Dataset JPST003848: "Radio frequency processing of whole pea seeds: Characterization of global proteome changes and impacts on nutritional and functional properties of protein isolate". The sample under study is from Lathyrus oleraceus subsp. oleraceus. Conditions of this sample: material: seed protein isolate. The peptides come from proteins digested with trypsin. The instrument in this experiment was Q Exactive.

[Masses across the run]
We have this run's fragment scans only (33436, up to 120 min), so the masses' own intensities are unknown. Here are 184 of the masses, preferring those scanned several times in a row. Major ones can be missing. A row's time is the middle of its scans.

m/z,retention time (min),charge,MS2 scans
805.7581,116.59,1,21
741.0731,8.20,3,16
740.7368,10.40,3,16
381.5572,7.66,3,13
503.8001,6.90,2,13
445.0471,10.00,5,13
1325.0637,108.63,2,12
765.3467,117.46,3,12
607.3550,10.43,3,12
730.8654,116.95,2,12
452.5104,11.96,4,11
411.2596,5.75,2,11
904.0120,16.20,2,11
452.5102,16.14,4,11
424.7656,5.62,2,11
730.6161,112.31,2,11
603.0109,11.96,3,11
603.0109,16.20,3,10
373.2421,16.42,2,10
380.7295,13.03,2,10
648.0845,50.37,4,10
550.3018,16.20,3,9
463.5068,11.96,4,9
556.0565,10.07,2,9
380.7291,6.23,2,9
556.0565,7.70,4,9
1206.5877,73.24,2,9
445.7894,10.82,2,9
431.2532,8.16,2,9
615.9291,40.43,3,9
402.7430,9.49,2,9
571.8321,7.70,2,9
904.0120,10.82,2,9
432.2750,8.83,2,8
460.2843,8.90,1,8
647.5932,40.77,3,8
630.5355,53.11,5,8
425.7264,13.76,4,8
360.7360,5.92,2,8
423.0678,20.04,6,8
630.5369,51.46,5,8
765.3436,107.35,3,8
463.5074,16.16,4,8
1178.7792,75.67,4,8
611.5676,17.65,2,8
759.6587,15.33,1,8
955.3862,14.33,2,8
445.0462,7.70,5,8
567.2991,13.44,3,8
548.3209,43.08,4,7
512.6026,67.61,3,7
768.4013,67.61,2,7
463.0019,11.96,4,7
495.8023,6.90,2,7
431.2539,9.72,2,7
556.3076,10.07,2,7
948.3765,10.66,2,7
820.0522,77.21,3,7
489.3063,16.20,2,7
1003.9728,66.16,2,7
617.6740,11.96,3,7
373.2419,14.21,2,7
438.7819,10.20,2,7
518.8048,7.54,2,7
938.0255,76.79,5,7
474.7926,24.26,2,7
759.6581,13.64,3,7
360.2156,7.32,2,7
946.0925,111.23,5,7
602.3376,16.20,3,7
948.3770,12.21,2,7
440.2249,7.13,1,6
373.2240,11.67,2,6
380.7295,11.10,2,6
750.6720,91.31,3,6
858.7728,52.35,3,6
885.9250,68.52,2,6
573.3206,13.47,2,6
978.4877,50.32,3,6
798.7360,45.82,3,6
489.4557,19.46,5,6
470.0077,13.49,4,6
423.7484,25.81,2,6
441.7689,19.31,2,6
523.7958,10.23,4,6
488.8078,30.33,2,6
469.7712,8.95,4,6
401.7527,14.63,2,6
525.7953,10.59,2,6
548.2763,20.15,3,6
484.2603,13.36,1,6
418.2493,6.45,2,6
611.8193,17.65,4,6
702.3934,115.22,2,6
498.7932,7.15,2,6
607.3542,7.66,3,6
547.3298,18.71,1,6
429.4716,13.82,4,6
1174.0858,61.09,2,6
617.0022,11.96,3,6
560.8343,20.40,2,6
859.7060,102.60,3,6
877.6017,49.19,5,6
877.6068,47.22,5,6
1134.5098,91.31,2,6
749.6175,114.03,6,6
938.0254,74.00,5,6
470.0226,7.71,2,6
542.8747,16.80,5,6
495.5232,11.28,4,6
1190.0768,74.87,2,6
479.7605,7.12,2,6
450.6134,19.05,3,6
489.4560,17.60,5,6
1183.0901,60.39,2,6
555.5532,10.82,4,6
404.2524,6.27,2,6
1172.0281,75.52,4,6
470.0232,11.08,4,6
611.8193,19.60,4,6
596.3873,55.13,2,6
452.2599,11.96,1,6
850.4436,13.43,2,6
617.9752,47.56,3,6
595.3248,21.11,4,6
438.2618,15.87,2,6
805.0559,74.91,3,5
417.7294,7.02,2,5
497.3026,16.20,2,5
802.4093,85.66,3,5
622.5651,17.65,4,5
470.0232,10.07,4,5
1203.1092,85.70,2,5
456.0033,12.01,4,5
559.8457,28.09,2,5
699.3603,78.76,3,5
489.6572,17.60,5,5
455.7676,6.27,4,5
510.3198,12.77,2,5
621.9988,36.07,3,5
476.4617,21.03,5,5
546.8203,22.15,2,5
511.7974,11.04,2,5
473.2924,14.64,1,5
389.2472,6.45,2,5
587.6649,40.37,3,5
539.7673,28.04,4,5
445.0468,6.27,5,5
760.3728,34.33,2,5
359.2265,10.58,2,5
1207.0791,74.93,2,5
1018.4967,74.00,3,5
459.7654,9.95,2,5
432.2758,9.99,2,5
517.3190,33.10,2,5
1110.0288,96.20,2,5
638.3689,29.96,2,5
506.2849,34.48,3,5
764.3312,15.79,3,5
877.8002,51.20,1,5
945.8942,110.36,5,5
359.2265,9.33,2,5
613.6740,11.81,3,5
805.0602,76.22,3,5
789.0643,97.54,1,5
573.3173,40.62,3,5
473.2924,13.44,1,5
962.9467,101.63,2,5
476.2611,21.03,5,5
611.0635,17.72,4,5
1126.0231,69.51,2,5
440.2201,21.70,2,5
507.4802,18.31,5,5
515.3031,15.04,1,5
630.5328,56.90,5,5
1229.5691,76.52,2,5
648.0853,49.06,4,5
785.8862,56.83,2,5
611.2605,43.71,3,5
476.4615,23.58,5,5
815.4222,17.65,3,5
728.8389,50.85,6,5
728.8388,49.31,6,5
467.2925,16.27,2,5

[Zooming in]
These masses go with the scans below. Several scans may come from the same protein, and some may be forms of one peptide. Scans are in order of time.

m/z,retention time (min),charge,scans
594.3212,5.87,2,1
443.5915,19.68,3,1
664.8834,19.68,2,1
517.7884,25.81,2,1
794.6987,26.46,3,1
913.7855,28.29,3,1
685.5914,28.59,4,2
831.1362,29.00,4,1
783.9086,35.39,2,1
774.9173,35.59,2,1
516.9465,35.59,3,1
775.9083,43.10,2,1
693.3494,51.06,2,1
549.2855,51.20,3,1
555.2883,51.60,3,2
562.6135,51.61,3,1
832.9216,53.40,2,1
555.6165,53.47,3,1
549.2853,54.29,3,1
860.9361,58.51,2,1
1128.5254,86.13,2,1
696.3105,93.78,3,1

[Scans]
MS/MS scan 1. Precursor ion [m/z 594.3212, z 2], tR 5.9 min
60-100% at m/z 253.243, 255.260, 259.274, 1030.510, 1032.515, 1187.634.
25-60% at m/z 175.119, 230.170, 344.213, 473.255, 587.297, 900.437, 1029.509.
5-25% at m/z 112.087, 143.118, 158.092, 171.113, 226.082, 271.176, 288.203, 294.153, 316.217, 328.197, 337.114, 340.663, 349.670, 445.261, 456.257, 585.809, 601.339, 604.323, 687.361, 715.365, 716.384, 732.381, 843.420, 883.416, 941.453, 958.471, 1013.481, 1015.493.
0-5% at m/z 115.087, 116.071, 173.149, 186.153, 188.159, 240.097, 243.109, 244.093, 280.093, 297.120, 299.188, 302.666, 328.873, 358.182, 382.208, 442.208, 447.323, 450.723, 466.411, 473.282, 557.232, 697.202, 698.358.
Assignment: [TMT6plex]-NENQQGLR
Conf.: 0.99
Source protein: Cupin type-1 domain-containing protein (KIW84_050650, A0A9D5AEW2)
Ion assignments: 112.09 imm R-17; 158.09 y1-17; 175.12 y1; 230.17 tag ion; 271.18 y2-17; 288.20 y2; 316.22 a1; 328.20 y3-17; 344.21 b1; 445.26 a2; 456.26 y4-17; 473.26 b2; 473.28 y4; 585.81 prec-17^2; 587.30 b3; 601.34 y5; 698.36 y6-17; 843.42 b5; 883.42 b6-17; 900.44 b6; 1187.63 prec

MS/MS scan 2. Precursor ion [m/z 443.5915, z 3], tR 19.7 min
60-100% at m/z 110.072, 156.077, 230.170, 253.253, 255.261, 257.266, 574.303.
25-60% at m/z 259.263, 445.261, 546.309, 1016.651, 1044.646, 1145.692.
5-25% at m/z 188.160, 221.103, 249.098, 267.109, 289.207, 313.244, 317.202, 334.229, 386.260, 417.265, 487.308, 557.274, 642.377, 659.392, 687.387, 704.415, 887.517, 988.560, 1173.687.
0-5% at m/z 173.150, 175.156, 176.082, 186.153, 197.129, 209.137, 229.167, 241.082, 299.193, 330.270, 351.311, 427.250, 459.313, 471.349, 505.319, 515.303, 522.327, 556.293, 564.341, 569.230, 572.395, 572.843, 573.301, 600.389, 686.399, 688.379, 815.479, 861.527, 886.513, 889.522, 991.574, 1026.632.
Assignment: [TMT6plex]-SQEIK[TMT6plex]EH
Conf.: 0.98
Source protein: Cupin type-1 domain-containing protein (KIW84_050650, A0A9D5AEW2)
Ion assignments: 110.07 imm H; 156.08 y1; 230.17 tag ion; 267.11 y2-18; 289.21 a1; 317.20 b1; 417.27 a2; 427.25 b2-18; 445.26 b2; 459.31 K[TMT6plex]E-28 internal; 471.35 IK[TMT6plex] internal; 487.31 K[TMT6plex]E internal; 546.31 a3; 556.29 b3-18; 557.27 b3-17; 574.30 b3; 600.39 EIK[TMT6plex] internal; 642.38 y3; 659.39 a4; 687.39 b4; 1016.65 a5; 1026.63 b5-18; 1044.65 b5; 1145.69 a6; 1173.69 b6

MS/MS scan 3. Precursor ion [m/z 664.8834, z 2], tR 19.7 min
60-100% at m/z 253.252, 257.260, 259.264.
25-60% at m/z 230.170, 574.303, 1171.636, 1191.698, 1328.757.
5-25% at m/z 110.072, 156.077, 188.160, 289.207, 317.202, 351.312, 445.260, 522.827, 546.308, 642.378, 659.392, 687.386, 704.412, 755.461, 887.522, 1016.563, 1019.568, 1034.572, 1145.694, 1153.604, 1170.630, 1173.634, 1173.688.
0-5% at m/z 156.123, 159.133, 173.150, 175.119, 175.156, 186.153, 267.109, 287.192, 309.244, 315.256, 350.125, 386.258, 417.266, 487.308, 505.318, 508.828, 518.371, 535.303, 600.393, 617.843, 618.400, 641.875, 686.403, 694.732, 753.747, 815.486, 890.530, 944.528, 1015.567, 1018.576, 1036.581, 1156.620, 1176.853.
Same neutral mass as scan 2, at another charge and at about the same time. Shared peaks include scan 2's b1, b2, b3, b4, b6, y1 and y3.
Assignment: [TMT6plex]-SQEIK[TMT6plex]EH
Conf.: 0.98
Source protein: Cupin type-1 domain-containing protein (KIW84_050650, A0A9D5AEW2)
Ion assignments: 110.07 imm H; 156.08 y1; 230.17 tag ion; 267.11 y2-18; 289.21 a1; 317.20 b1; 417.27 a2; 445.26 b2; 522.83 b5^2; 546.31 a3; 574.30 b3; 600.39 EIK[TMT6plex] internal; 642.38 y3; 659.39 a4; 687.39 b4; 755.46 y4; 1145.69 a6; 1173.69 b6; 1328.76 prec

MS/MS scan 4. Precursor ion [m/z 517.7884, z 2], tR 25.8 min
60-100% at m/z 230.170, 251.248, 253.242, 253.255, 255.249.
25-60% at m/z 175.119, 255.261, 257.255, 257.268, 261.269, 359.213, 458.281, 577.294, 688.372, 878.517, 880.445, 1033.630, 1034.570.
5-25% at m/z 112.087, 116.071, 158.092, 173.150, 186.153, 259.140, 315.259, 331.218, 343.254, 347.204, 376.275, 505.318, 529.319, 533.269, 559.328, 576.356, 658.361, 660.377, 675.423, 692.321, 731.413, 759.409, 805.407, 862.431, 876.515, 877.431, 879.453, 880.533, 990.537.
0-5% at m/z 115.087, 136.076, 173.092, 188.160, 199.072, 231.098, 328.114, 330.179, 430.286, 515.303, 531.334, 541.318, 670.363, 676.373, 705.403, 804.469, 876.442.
Assignment: [TMT6plex]-LDTEATR
Conf.: 0.99
Source protein: 4-alpha-glucanotransferase (KIW84_052095, A0A9D5ABI3)
Ion assignments: 112.09 imm R-17; 158.09 y1-17; 175.12 y1; 230.17 tag ion; 259.14 y2-17; 315.26 a1; 330.18 y3-17; 343.25 b1; 347.20 y3; 430.29 a2; 458.28 b2; 531.33 a3; 541.32 b3-18; 559.33 b3; 577.29 y5; 660.38 a4; 670.36 b4-18; 688.37 b4; 692.32 y6; 731.41 a5; 759.41 b5; 1034.57 prec

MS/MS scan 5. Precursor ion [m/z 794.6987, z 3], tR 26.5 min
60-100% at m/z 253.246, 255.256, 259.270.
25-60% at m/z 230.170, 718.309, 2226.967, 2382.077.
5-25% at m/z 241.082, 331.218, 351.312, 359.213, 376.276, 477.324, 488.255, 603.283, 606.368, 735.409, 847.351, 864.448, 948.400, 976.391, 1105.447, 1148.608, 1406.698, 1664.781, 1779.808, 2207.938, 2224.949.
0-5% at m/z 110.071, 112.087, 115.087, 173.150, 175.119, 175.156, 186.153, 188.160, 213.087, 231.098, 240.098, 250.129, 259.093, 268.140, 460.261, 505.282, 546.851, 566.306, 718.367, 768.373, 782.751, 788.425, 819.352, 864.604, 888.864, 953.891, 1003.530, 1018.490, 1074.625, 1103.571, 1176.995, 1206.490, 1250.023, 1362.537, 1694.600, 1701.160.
Assignment: [TMT6plex]-EEDDEEEEQREEETK[TMT6plex]
Conf.: 0.99
Source protein: Cupin type-1 domain-containing protein (KIW84_050650, A0A9D5AEW2)
Ion assignments: 112.09 imm R-17; 230.17 tag ion; 331.22 a1; 359.21 b1; 376.28 y1; 460.26 a2; 477.32 y2; 488.26 b2; 603.28 b3; 606.37 y3; 718.31 b4; 735.41 y4; 768.37 y10^2; 819.35 a5; 847.35 b5; 864.45 y5; 888.86 b12^2; 948.40 a6; 976.39 b6; 1003.53 y6-17; 1105.45 b7; 1148.61 y7; 1362.54 b9; 1406.70 y9; 1664.78 y11; 1779.81 y12; 2382.08 prec

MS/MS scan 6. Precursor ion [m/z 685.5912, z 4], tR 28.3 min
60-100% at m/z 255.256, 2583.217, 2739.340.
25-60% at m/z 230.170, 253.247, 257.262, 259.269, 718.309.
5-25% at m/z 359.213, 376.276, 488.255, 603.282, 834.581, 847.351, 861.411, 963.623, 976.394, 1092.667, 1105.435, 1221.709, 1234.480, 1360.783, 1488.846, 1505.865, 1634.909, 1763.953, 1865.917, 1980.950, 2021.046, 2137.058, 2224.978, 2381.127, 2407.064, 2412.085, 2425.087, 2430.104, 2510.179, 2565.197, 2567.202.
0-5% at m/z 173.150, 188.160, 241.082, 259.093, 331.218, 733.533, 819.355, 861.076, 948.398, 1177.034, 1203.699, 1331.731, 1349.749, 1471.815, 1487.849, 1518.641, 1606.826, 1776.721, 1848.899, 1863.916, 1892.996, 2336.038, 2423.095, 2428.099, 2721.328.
Against scan 5, the neutral mass is about 357.26 Da heavier. Recurring here: scan 5's b1, b2, b3, b4, b5, b6, b7 and y1. Moved by the same mass: that scan's y2 to 834.58 (y3 here), y3 to 963.62 (y4 here), y4 to 1092.67 (y5 here), y5 to 1221.71 (y6 here), y7 to 1505.87 (y8 here).
Assignment: [TMT6plex]-EEDDEEEEQREEETK[TMT6plex]K[TMT6plex]
Conf.: 0.99
Source protein: Cupin type-1 domain-containing protein (KIW84_050650, A0A9D5AEW2)
Ion assignments: 230.17 tag ion; 331.22 a1; 359.21 b1; 376.28 y1; 488.26 b2; 603.28 b3; 718.31 b4; 733.53 y2; 819.36 a5; 834.58 y3; 847.35 b5; 948.40 a6; 963.62 y4; 976.39 b6; 1092.67 y5; 1105.44 b7; 1203.70 y6-18; 1221.71 y6; 1234.48 b8; 1360.78 y7-17; 1487.85 y8-18; 1488.85 y8-17; 1505.87 y8; 1518.64 b10; 1634.91 y9; 1763.95 y10; 1776.72 b12; 1893.00 y11; 2137.06 y13; 2381.13 y15; 2739.34 prec

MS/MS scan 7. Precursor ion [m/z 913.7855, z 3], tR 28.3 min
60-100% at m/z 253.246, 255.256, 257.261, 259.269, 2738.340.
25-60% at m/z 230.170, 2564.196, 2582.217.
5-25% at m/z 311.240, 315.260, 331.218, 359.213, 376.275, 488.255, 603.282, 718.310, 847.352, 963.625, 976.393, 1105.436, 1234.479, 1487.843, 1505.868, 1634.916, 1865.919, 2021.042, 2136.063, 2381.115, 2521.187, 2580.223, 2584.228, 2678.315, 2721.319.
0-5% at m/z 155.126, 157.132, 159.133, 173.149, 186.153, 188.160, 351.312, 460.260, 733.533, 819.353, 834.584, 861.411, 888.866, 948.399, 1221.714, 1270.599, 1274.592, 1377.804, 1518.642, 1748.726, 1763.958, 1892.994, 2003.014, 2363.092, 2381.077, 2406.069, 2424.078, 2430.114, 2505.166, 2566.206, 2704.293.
Same neutral mass as scan 6, in a different charge state and at about the same time. Recurring here: scan 6's y3, y4, y6, y8, y9, y10, y11 and y15.
Assignment: [TMT6plex]-EEDDEEEEQREEETK[TMT6plex]K[TMT6plex]
Conf.: 0.99
Source protein: Cupin type-1 domain-containing protein (KIW84_050650, A0A9D5AEW2)
Ion assignments: 230.17 tag ion; 331.22 a1; 359.21 b1; 376.28 y1; 460.26 a2; 488.26 b2; 603.28 b3; 718.31 b4; 733.53 y2; 819.35 a5; 834.58 y3; 847.35 b5; 888.87 b12^2; 948.40 a6; 963.63 y4; 976.39 b6; 1105.44 b7; 1221.71 y6; 1234.48 b8; 1377.80 y7; 1505.87 y8; 1518.64 b10; 1634.92 y9; 1763.96 y10; 1892.99 y11; 2381.12 y15

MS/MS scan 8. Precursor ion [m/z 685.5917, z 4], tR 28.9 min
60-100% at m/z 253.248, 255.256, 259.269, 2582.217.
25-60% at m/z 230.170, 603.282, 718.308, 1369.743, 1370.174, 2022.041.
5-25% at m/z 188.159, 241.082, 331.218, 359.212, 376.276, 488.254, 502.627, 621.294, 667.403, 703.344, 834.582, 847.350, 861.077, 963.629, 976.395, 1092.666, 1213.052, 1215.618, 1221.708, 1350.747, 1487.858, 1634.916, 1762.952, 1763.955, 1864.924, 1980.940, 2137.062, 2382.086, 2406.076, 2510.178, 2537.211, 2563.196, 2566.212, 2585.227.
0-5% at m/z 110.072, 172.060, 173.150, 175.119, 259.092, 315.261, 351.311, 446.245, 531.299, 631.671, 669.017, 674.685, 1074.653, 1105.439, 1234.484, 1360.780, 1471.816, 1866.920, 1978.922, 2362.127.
Same precursor as scan 6. Recurring here: scan 6's y1, y3, y4, y5, y6, y9, y10 and y13.
Assignment: [TMT6plex]-EEDDEEEEQREEETK[TMT6plex]K[TMT6plex]
Conf.: 0.99
Source protein: Cupin type-1 domain-containing protein (KIW84_050650, A0A9D5AEW2)
Ion assignments: 230.17 tag ion; 331.22 a1; 359.21 b1; 376.28 y1; 488.25 b2; 502.63 y8^3; 603.28 b3; 631.67 y11^3; 674.69 y12^3; 718.31 b4; 834.58 y3; 847.35 b5; 963.63 y4; 976.40 b6; 1074.65 y5-18; 1092.67 y5; 1105.44 b7; 1221.71 y6; 1234.48 b8; 1360.78 y7-17; 1370.17 prec^2; 1487.86 y8-18; 1634.92 y9; 1763.96 y10; 2022.04 y12; 2137.06 y13

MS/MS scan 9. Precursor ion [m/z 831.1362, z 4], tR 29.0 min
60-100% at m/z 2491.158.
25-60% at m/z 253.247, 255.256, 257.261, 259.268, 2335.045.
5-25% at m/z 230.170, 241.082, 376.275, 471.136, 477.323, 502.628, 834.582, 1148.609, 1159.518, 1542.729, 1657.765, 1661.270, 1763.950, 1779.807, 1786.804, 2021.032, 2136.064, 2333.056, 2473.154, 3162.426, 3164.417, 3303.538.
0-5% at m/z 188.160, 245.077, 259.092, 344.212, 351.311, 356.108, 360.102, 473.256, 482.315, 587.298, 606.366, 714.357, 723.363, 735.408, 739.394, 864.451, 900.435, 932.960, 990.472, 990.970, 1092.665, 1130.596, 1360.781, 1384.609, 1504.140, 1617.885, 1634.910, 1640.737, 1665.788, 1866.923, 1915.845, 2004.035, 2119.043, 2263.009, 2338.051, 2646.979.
Against scan 5, this peptide measures about 939.44 Da heavier. Shared peaks include that scan's y1, y2, y3, y4, y5, y7 and y12. Moved by the same mass: that scan's b3 to 1542.73 (b11 here), b4 to 1657.77 (b12 here), b5 to 1786.80 (b13 here), b6 to 1915.85 (b14 here).
Assignment: [TMT6plex]-NENQQGLREEDDEEEEQREEETK[TMT6plex]
Conf.: 0.90
Source protein: Cupin type-1 domain-containing protein (KIW84_050650, A0A9D5AEW2)
Ion assignments: 230.17 tag ion; 344.21 b1; 376.28 y1; 473.26 b2; 477.32 y2; 587.30 b3; 606.37 y3; 714.36 b10^2; 735.41 y4; 864.45 y5; 900.44 b6; 1130.60 y7-18; 1148.61 y7; 1542.73 b11; 1640.74 b12-17; 1657.77 b12; 1661.27 prec^2; 1779.81 y12; 1786.80 b13; 1915.85 b14

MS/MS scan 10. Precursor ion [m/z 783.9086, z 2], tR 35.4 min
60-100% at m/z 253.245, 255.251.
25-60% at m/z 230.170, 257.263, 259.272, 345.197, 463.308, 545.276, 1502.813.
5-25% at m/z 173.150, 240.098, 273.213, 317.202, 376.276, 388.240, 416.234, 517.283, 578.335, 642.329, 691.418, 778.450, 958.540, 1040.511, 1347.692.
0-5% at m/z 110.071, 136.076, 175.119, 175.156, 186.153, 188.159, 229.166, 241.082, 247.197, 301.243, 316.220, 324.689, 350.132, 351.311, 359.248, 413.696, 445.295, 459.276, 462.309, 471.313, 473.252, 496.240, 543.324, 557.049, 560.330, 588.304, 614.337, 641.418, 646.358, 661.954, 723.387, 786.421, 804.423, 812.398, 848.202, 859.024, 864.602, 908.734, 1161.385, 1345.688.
Assignment: [TMT6plex]-DAEPM[Oxidation]SIDSK[TMT6plex]
Conf.: 0.99
Source protein: peptidylprolyl isomerase (KIW84_046116, A0A9D4XQM5)
Ion assignments: 230.17 tag ion; 317.20 a1; 345.20 b1; 359.25 y1-17; 376.28 y1; 388.24 a2; 416.23 b2; 445.30 y2-18; 463.31 y2; 517.28 a3; 545.28 b3; 578.34 y3; 614.34 a4; 642.33 b4; 691.42 y4; 778.45 y5; 812.40 b6-64; 958.54 y7-64; 1040.51 b8-64

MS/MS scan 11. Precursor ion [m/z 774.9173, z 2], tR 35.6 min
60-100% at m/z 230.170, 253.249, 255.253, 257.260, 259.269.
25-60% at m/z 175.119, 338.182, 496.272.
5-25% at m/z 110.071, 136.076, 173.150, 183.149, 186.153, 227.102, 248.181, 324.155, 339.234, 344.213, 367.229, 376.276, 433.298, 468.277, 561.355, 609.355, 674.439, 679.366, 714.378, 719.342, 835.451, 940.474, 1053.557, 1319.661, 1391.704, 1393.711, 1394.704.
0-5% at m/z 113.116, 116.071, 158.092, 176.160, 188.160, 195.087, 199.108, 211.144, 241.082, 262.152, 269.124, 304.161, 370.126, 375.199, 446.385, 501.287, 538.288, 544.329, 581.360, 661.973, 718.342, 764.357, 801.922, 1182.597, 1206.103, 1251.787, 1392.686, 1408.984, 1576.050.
Assignment: [TMT6plex]-HELPEPIEAER
Conf.: 0.99
Source protein: 4-alpha-glucanotransferase (KIW84_052095, A0A9D5ABI3)
Ion assignments: 110.07 imm H; 158.09 y1-17; 175.12 y1; 230.17 tag ion; 304.16 y2; 324.16 PEP internal; 339.23 a1; 367.23 b1; 375.20 y3; 468.28 a2; 496.27 b2; 581.36 a3; 609.36 b3; 714.38 y6; 835.45 b5; 940.47 y8; 1053.56 y9; 1182.60 y10

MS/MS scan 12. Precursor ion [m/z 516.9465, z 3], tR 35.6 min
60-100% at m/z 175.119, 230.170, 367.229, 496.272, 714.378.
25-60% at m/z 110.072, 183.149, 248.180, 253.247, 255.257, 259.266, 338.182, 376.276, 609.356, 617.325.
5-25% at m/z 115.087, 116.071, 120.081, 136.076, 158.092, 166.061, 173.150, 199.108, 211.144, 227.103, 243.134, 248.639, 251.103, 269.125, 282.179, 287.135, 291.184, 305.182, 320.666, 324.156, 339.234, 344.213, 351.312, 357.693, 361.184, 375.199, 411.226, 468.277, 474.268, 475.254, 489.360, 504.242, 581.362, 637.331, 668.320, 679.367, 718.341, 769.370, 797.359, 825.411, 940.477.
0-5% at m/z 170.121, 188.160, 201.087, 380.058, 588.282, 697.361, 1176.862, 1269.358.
Same neutral mass as scan 11, in a different charge state and at about the same time. Recurring here: that scan's b1, b2, b3, y1, y3, y6 and y8.
Assignment: [TMT6plex]-HELPEPIEAER
Conf.: 0.99
Source protein: 4-alpha-glucanotransferase (KIW84_052095, A0A9D5ABI3)
Ion assignments: 110.07 imm H; 158.09 y1-17; 175.12 y1; 183.15 LP-28 internal; 199.11 PE-28 internal; 201.09 EA internal; 211.14 LP internal; 227.10 PE internal; 230.17 tag ion; 243.13 EL internal; 248.64 b2^2; 287.14 y2-17; 305.18 b3^2; 324.16 PEP internal; 339.23 a1; 357.69 y6^2; 367.23 b1; 375.20 y3; 411.23 PIEA internal; 468.28 a2; 496.27 b2; 504.24 y4; 581.36 a3; 609.36 b3; 617.33 y5; 714.38 y6; 825.41 y7-18; 940.48 y8

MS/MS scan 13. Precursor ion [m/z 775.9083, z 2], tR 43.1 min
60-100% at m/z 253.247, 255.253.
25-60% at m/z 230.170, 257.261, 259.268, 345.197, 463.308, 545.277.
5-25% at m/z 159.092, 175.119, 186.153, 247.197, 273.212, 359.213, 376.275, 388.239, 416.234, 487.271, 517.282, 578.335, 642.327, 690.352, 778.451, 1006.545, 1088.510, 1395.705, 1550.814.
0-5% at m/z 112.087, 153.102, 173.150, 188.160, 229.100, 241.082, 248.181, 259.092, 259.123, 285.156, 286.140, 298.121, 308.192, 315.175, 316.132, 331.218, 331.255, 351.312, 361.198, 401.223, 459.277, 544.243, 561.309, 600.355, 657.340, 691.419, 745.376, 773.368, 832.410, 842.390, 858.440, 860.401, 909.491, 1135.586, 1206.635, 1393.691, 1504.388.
Relative to scan 10, this peptide measures about 16.00 Da lighter. The peaks in common include scan 10's b2, b3, b4, y1, y2, y3, y4 and y5.
Assignment: [TMT6plex]-DAEPMSIDSK[TMT6plex]
Conf.: 0.99
Source protein: peptidylprolyl isomerase (KIW84_046116, A0A9D4XQM5)
Ion assignments: 230.17 tag ion; 298.12 PMS-18 internal; 316.13 PMS internal; 345.20 b1; 376.28 y1; 388.24 a2; 416.23 b2; 463.31 y2; 517.28 a3; 544.24 PMSID internal; 545.28 b3; 561.31 y3-17; 578.34 y3; 642.33 b4; 691.42 y4; 745.38 a5; 773.37 b5; 778.45 y5; 832.41 a6; 842.39 b6-18; 860.40 b6; 909.49 y6; 1006.55 y7; 1088.51 b8; 1135.59 y8; 1550.81 prec

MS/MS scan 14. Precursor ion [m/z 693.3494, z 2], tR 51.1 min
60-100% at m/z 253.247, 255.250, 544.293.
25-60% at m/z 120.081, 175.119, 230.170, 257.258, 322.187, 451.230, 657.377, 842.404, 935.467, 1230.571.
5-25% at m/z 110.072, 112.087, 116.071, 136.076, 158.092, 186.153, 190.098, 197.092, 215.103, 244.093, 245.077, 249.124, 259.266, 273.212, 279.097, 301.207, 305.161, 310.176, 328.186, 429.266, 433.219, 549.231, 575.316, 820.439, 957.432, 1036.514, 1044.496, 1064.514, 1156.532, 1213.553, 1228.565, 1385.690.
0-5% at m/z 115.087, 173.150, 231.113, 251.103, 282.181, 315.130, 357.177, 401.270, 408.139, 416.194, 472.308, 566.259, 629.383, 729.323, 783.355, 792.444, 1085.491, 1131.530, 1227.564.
Assignment: [TMT6plex]-AQDIYDEFR
Conf.: 0.99
Source protein: 4-alpha-glucanotransferase (KIW84_052095, A0A9D5ABI3)
Ion assignments: 112.09 imm R-17; 120.08 imm F; 136.08 imm Y; 158.09 y1-17; 175.12 y1; 230.17 tag ion; 244.09 QD internal; 245.08 DE internal; 251.10 YD-28 internal; 273.21 a1; 279.10 YD internal; 301.21 b1; 305.16 y2-17; 322.19 y2; 357.18 QDI internal; 401.27 a2; 408.14 YDE internal; 429.27 b2; 433.22 y3-18; 451.23 y3; 544.29 b3; 549.23 y4-17; 566.26 y4; 629.38 a4; 657.38 b4; 729.32 y5; 792.44 a5; 820.44 b5; 842.40 y6; 935.47 b6; 957.43 y7; 1036.51 a7; 1064.51 b7; 1085.49 y8; 1385.69 prec

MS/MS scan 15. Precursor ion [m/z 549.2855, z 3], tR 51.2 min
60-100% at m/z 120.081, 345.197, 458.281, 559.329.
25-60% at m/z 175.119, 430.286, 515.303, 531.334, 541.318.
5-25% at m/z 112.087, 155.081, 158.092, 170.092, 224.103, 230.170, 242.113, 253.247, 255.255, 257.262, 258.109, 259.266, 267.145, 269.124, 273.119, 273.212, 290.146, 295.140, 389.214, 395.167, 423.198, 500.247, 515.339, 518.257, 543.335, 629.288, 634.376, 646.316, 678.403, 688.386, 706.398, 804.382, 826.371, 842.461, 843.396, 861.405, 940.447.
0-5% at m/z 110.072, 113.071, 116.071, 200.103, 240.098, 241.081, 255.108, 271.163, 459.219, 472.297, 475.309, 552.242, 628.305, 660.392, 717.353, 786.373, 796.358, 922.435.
Assignment: not identified

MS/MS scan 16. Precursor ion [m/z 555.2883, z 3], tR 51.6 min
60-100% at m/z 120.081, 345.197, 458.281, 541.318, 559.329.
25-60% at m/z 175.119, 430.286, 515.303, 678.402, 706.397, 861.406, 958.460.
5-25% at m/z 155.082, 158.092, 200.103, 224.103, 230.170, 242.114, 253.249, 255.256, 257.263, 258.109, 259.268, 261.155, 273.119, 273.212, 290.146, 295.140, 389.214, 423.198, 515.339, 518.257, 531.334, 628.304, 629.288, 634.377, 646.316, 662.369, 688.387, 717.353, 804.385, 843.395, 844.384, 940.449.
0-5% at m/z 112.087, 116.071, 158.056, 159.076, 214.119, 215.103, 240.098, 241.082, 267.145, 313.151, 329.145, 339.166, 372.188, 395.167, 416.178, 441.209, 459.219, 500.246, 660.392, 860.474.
Assignment: [TMT6plex]-DLTFPGSAQEVDR
Conf.: 0.99
Source protein: Cupin type-1 domain-containing protein (KIW84_050650, A0A9D5AEW2)
Ion assignments: 112.09 imm R-17; 120.08 imm F; 155.08 PG internal; 158.09 y1-17; 159.08 SA internal; 175.12 y1; 200.10 AQ internal; 215.10 VD internal; 224.10 PGS-18 internal; 230.17 tag ion; 240.10 QE-18 internal; 242.11 PGS internal; 258.11 QE internal; 273.12 y2-17; 290.15 y2; 313.15 PGSA internal; 329.15 AQE internal; 345.20 b1; 372.19 y3-17; 389.21 y3; 416.18 SAQE internal; 430.29 a2; 441.21 PGSAQ internal; 458.28 b2; 500.25 y4-18; 518.26 y4; 531.33 a3; 541.32 b3-18; 559.33 b3; 628.30 y5-18; 629.29 y5-17; 646.32 y5; 678.40 a4; 688.39 b4-18; 706.40 b4; 717.35 y6; 804.39 y7; 843.40 y8-18; 844.38 y8-17; 860.47 b6; 861.41 y8; 940.45 y9-18; 958.46 y9

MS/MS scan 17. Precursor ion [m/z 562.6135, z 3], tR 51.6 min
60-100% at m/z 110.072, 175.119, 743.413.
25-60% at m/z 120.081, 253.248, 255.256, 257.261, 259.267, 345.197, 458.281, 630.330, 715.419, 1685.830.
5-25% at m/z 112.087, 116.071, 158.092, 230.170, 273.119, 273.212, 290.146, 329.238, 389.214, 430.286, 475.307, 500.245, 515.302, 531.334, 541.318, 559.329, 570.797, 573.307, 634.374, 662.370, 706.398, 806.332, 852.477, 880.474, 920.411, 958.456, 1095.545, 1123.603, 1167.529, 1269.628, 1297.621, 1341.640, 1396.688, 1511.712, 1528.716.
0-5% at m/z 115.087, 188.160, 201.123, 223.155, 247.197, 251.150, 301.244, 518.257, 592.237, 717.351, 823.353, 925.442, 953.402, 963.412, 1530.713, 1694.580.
Assignment: none found

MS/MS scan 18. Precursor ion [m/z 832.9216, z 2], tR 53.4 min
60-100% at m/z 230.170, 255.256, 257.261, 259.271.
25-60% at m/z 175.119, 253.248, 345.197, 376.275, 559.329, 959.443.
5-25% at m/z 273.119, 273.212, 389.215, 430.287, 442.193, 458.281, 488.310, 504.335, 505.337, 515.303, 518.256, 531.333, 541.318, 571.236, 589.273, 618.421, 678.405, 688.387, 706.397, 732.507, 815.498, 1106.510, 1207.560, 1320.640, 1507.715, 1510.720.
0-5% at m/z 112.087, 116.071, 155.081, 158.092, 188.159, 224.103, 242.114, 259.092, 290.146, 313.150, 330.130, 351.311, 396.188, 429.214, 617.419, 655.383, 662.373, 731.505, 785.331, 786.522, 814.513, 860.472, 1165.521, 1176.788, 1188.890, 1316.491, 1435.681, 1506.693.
Compared with scan 16, this peptide measures about 0.99 Da heavier. The peaks in common include that scan's b2, b3, b4, b6, y1, y2, y3 and y4. Shifted by that mass: that scan's y9 to 959.44.
Assignment: [TMT6plex]-DLTFPGSAQ[Deamidated]EVDR
Conf.: 0.95
Source protein: Cupin type-1 domain-containing protein (KIW84_050650, A0A9D5AEW2)
Ion assignments: 112.09 imm R-17; 158.09 y1-17; 175.12 y1; 224.10 PGS-18 internal; 230.17 tag ion; 242.11 PGS internal; 273.12 y2-17; 290.15 y2; 313.15 PGSA internal; 330.13 AQ[Deamidated]E internal; 345.20 b1; 389.22 y3; 430.29 a2; 442.19 PGSAQ[Deamidated] internal; 458.28 b2; 518.26 y4; 531.33 a3; 541.32 b3-18; 559.33 b3; 571.24 PGSAQ[Deamidated]E internal; 678.41 a4; 688.39 b4-18; 706.40 b4; 860.47 b6; 959.44 y9; 1106.51 y10; 1207.56 y11; 1320.64 y12

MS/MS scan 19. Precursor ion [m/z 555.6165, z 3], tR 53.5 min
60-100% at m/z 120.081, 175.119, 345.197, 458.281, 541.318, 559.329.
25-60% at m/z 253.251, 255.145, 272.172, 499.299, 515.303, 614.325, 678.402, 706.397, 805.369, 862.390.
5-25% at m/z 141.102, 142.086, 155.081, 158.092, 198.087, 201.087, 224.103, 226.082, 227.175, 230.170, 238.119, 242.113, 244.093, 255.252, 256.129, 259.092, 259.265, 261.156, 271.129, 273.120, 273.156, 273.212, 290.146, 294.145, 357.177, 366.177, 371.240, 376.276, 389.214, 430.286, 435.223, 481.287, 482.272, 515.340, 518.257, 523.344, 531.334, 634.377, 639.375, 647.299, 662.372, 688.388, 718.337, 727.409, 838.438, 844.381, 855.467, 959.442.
Same neutral mass as scan 18, in a different charge state and at about the same time. The peaks in common include scan 18's b2, b3, b4, y1, y2, y3, y4 and y9.
Assignment: [TMT6plex]-DLTFPGSAQ[Deamidated]EVDR
Conf.: 0.99
Source protein: Cupin type-1 domain-containing protein (KIW84_050650, A0A9D5AEW2)
Ion assignments: 120.08 imm F; 155.08 PG internal; 158.09 y1-17; 175.12 y1; 201.09 AQ[Deamidated] internal; 224.10 PGS-18 internal; 230.17 tag ion; 242.11 PGS internal; 259.09 Q[Deamidated]E internal; 273.12 y2-17; 290.15 y2; 345.20 b1; 389.21 y3; 430.29 a2; 458.28 b2; 518.26 y4; 531.33 a3; 541.32 b3-18; 559.33 b3; 647.30 y5; 678.40 a4; 688.39 b4-18; 706.40 b4; 718.34 y6; 805.37 y7; 844.38 y8-18; 862.39 y8; 959.44 y9

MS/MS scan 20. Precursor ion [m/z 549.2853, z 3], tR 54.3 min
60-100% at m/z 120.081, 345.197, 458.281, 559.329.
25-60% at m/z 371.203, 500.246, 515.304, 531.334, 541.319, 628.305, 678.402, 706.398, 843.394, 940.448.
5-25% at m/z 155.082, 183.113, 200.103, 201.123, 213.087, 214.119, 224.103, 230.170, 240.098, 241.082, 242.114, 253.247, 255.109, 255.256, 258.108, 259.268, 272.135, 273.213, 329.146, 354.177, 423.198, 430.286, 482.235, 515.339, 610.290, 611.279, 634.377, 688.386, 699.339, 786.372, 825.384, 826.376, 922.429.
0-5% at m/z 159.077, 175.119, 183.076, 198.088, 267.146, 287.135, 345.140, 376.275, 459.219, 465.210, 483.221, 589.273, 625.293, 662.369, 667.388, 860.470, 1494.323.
Relative to scan 16, this peptide measures about 18.01 Da lighter. Shared peaks include scan 16's b1, b2, b3, b4, b6 and y1. Shifted by that mass: that scan's y2 to 272.14, y3 to 371.20, y4 to 500.25, y5 to 628.31, y6 to 699.34.
Assignment: [TMT6plex]-DLTFPGSAQEVD[Dehydrated]R
Conf.: 0.90
Source protein: Cupin type-1 domain-containing protein (KIW84_050650, A0A9D5AEW2)
Ion assignments: 120.08 imm F; 155.08 PG internal; 159.08 SA internal; 175.12 y1; 200.10 AQ internal; 230.17 tag ion; 240.10 QE-18 internal; 242.11 y4-17^2; 255.11 y2-17; 258.11 QE internal; 272.14 y2; 287.14 SAQ internal; 329.15 AQE internal; 345.20 b1; 354.18 y3-17; 371.20 y3; 430.29 a2; 458.28 b2; 482.24 y4-18; 483.22 y4-17; 500.25 y4; 531.33 a3; 541.32 b3-18; 559.33 b3; 610.29 y5-18; 611.28 y5-17; 628.31 y5; 678.40 a4; 688.39 b4-18; 699.34 y6; 706.40 b4; 786.37 y7; 825.38 y8-18; 826.38 y8-17; 843.39 y8; 860.47 b6; 922.43 y9-18; 940.45 y9

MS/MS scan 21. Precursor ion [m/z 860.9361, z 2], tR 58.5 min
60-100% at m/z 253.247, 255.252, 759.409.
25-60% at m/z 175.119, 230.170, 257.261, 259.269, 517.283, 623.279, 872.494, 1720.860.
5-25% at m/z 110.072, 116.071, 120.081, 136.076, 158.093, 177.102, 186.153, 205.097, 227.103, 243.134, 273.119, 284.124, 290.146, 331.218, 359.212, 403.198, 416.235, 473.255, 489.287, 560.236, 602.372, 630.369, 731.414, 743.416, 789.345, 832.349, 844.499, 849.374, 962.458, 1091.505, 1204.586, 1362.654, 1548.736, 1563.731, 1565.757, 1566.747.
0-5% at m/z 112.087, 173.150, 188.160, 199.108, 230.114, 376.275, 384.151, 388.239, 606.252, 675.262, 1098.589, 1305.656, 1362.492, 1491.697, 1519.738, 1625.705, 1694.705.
Assignment: [TMT6plex]-EGTLELPEGFEDR
Conf.: 0.99
Source protein: Soyasaponin III rhamnosyltransferase (KIW84_015765, A0A9D5H1C9)
Ion assignments: 112.09 imm R-17; 120.08 imm F; 158.09 y1-17; 175.12 y1; 177.10 GF-28 internal; 199.11 PE-28 internal; 205.10 GF internal; 227.10 PE internal; 230.17 tag ion; 243.13 LE internal; 273.12 y2-17; 284.12 PEG internal; 290.15 y2; 331.22 a1; 359.21 b1; 388.24 a2; 416.24 b2; 489.29 a3; 517.28 b3; 560.24 PEGFE internal; 602.37 a4; 606.25 y5-17; 623.28 y5; 630.37 b4; 675.26 PEGFED internal; 731.41 a5; 759.41 b5; 832.35 y7-17; 844.50 a6; 849.37 y7; 872.49 b6; 962.46 y8; 1091.51 y9; 1098.59 b8; 1204.59 y10; 1362.65 y12; 1720.86 prec

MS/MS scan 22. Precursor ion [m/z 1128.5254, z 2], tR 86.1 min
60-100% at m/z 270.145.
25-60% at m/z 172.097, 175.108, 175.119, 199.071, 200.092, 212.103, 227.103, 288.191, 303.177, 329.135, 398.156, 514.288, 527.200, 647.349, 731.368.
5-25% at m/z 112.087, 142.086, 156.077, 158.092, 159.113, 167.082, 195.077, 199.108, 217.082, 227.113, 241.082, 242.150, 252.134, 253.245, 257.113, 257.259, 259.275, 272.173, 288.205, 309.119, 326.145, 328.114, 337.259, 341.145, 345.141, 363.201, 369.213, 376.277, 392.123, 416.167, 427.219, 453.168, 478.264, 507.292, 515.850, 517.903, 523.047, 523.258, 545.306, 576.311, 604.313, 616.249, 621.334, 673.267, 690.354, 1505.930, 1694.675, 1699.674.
Assignment: unidentified

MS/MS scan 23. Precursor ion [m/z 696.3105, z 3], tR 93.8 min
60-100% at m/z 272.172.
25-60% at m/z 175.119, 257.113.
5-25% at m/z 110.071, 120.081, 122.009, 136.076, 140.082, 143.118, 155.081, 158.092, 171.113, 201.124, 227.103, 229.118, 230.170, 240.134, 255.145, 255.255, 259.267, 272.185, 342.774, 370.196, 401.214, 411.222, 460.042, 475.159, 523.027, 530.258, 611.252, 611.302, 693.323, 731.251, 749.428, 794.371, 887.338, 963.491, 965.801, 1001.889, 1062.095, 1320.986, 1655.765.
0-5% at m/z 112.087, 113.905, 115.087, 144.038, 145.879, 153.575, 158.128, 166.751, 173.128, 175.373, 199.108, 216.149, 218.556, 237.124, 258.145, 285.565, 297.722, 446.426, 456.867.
Assignment: unassigned

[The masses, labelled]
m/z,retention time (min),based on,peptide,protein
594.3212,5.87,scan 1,[TMT6plex]-NENQQGLR,Cupin type-1 domain-containing protein (A0A9D5AEW2)
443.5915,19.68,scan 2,[TMT6plex]-SQEIK[TMT6plex]EH,Cupin type-1 domain-containing protein (A0A9D5AEW2)
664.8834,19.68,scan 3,[TMT6plex]-SQEIK[TMT6plex]EH,Cupin type-1 domain-containing protein (A0A9D5AEW2)
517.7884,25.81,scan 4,[TMT6plex]-LDTEATR,4-alpha-glucanotransferase (A0A9D5ABI3)
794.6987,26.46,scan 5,[TMT6plex]-EEDDEEEEQREEETK[TMT6plex],Cupin type-1 domain-containing protein (A0A9D5AEW2)
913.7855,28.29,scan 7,[TMT6plex]-EEDDEEEEQREEETK[TMT6plex]K[TMT6plex],Cupin type-1 domain-containing protein (A0A9D5AEW2)
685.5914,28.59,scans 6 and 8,[TMT6plex]-EEDDEEEEQREEETK[TMT6plex]K[TMT6plex],Cupin type-1 domain-containing protein (A0A9D5AEW2)
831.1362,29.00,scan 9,[TMT6plex]-NENQQGLREEDDEEEEQREEETK[TMT6plex],Cupin type-1 domain-containing protein (A0A9D5AEW2)
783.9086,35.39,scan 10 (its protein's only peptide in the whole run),[TMT6plex]-DAEPM[Oxidation]SIDSK[TMT6plex],peptidylprolyl isomerase (A0A9D4XQM5) (rests on one peptide)
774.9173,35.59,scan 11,[TMT6plex]-HELPEPIEAER,4-alpha-glucanotransferase (A0A9D5ABI3)
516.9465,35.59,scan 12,[TMT6plex]-HELPEPIEAER,4-alpha-glucanotransferase (A0A9D5ABI3)
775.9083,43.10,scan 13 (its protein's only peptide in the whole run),[TMT6plex]-DAEPMSIDSK[TMT6plex],peptidylprolyl isomerase (A0A9D4XQM5) (rests on one peptide)
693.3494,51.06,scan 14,[TMT6plex]-AQDIYDEFR,4-alpha-glucanotransferase (A0A9D5ABI3)
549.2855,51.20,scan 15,unlabelled,-
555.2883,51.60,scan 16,[TMT6plex]-DLTFPGSAQEVDR,Cupin type-1 domain-containing protein (A0A9D5AEW2)
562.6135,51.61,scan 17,unlabelled,-
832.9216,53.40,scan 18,[TMT6plex]-DLTFPGSAQ[Deamidated]EVDR,Cupin type-1 domain-containing protein (A0A9D5AEW2)
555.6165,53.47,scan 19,[TMT6plex]-DLTFPGSAQ[Deamidated]EVDR,Cupin type-1 domain-containing protein (A0A9D5AEW2)
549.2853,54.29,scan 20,[TMT6plex]-DLTFPGSAQEVD[Dehydrated]R,Cupin type-1 domain-containing protein (A0A9D5AEW2)
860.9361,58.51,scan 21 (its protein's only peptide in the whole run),[TMT6plex]-EGTLELPEGFEDR,Soyasaponin III rhamnosyltransferase (A0A9D5H1C9) (rests on one peptide)
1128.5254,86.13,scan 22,unlabelled,-
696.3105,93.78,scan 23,unlabelled,-

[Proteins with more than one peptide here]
- Scans 1, 2, 3, 5, 6, 7, 8, 9, 16, 18, 19 and 20: 6 peptides of Cupin type-1 domain-containing protein (KIW84_050650, A0A9D5AEW2). These scans cover residues 327-350, 415-427 and 449-455 of its 463 residues.
- Scans 4, 11, 12 and 14: 3 peptides of 4-alpha-glucanotransferase (KIW84_052095, A0A9D5ABI3). These scans cover residues 159-169, 359-367 and 555-561 of its 572 residues.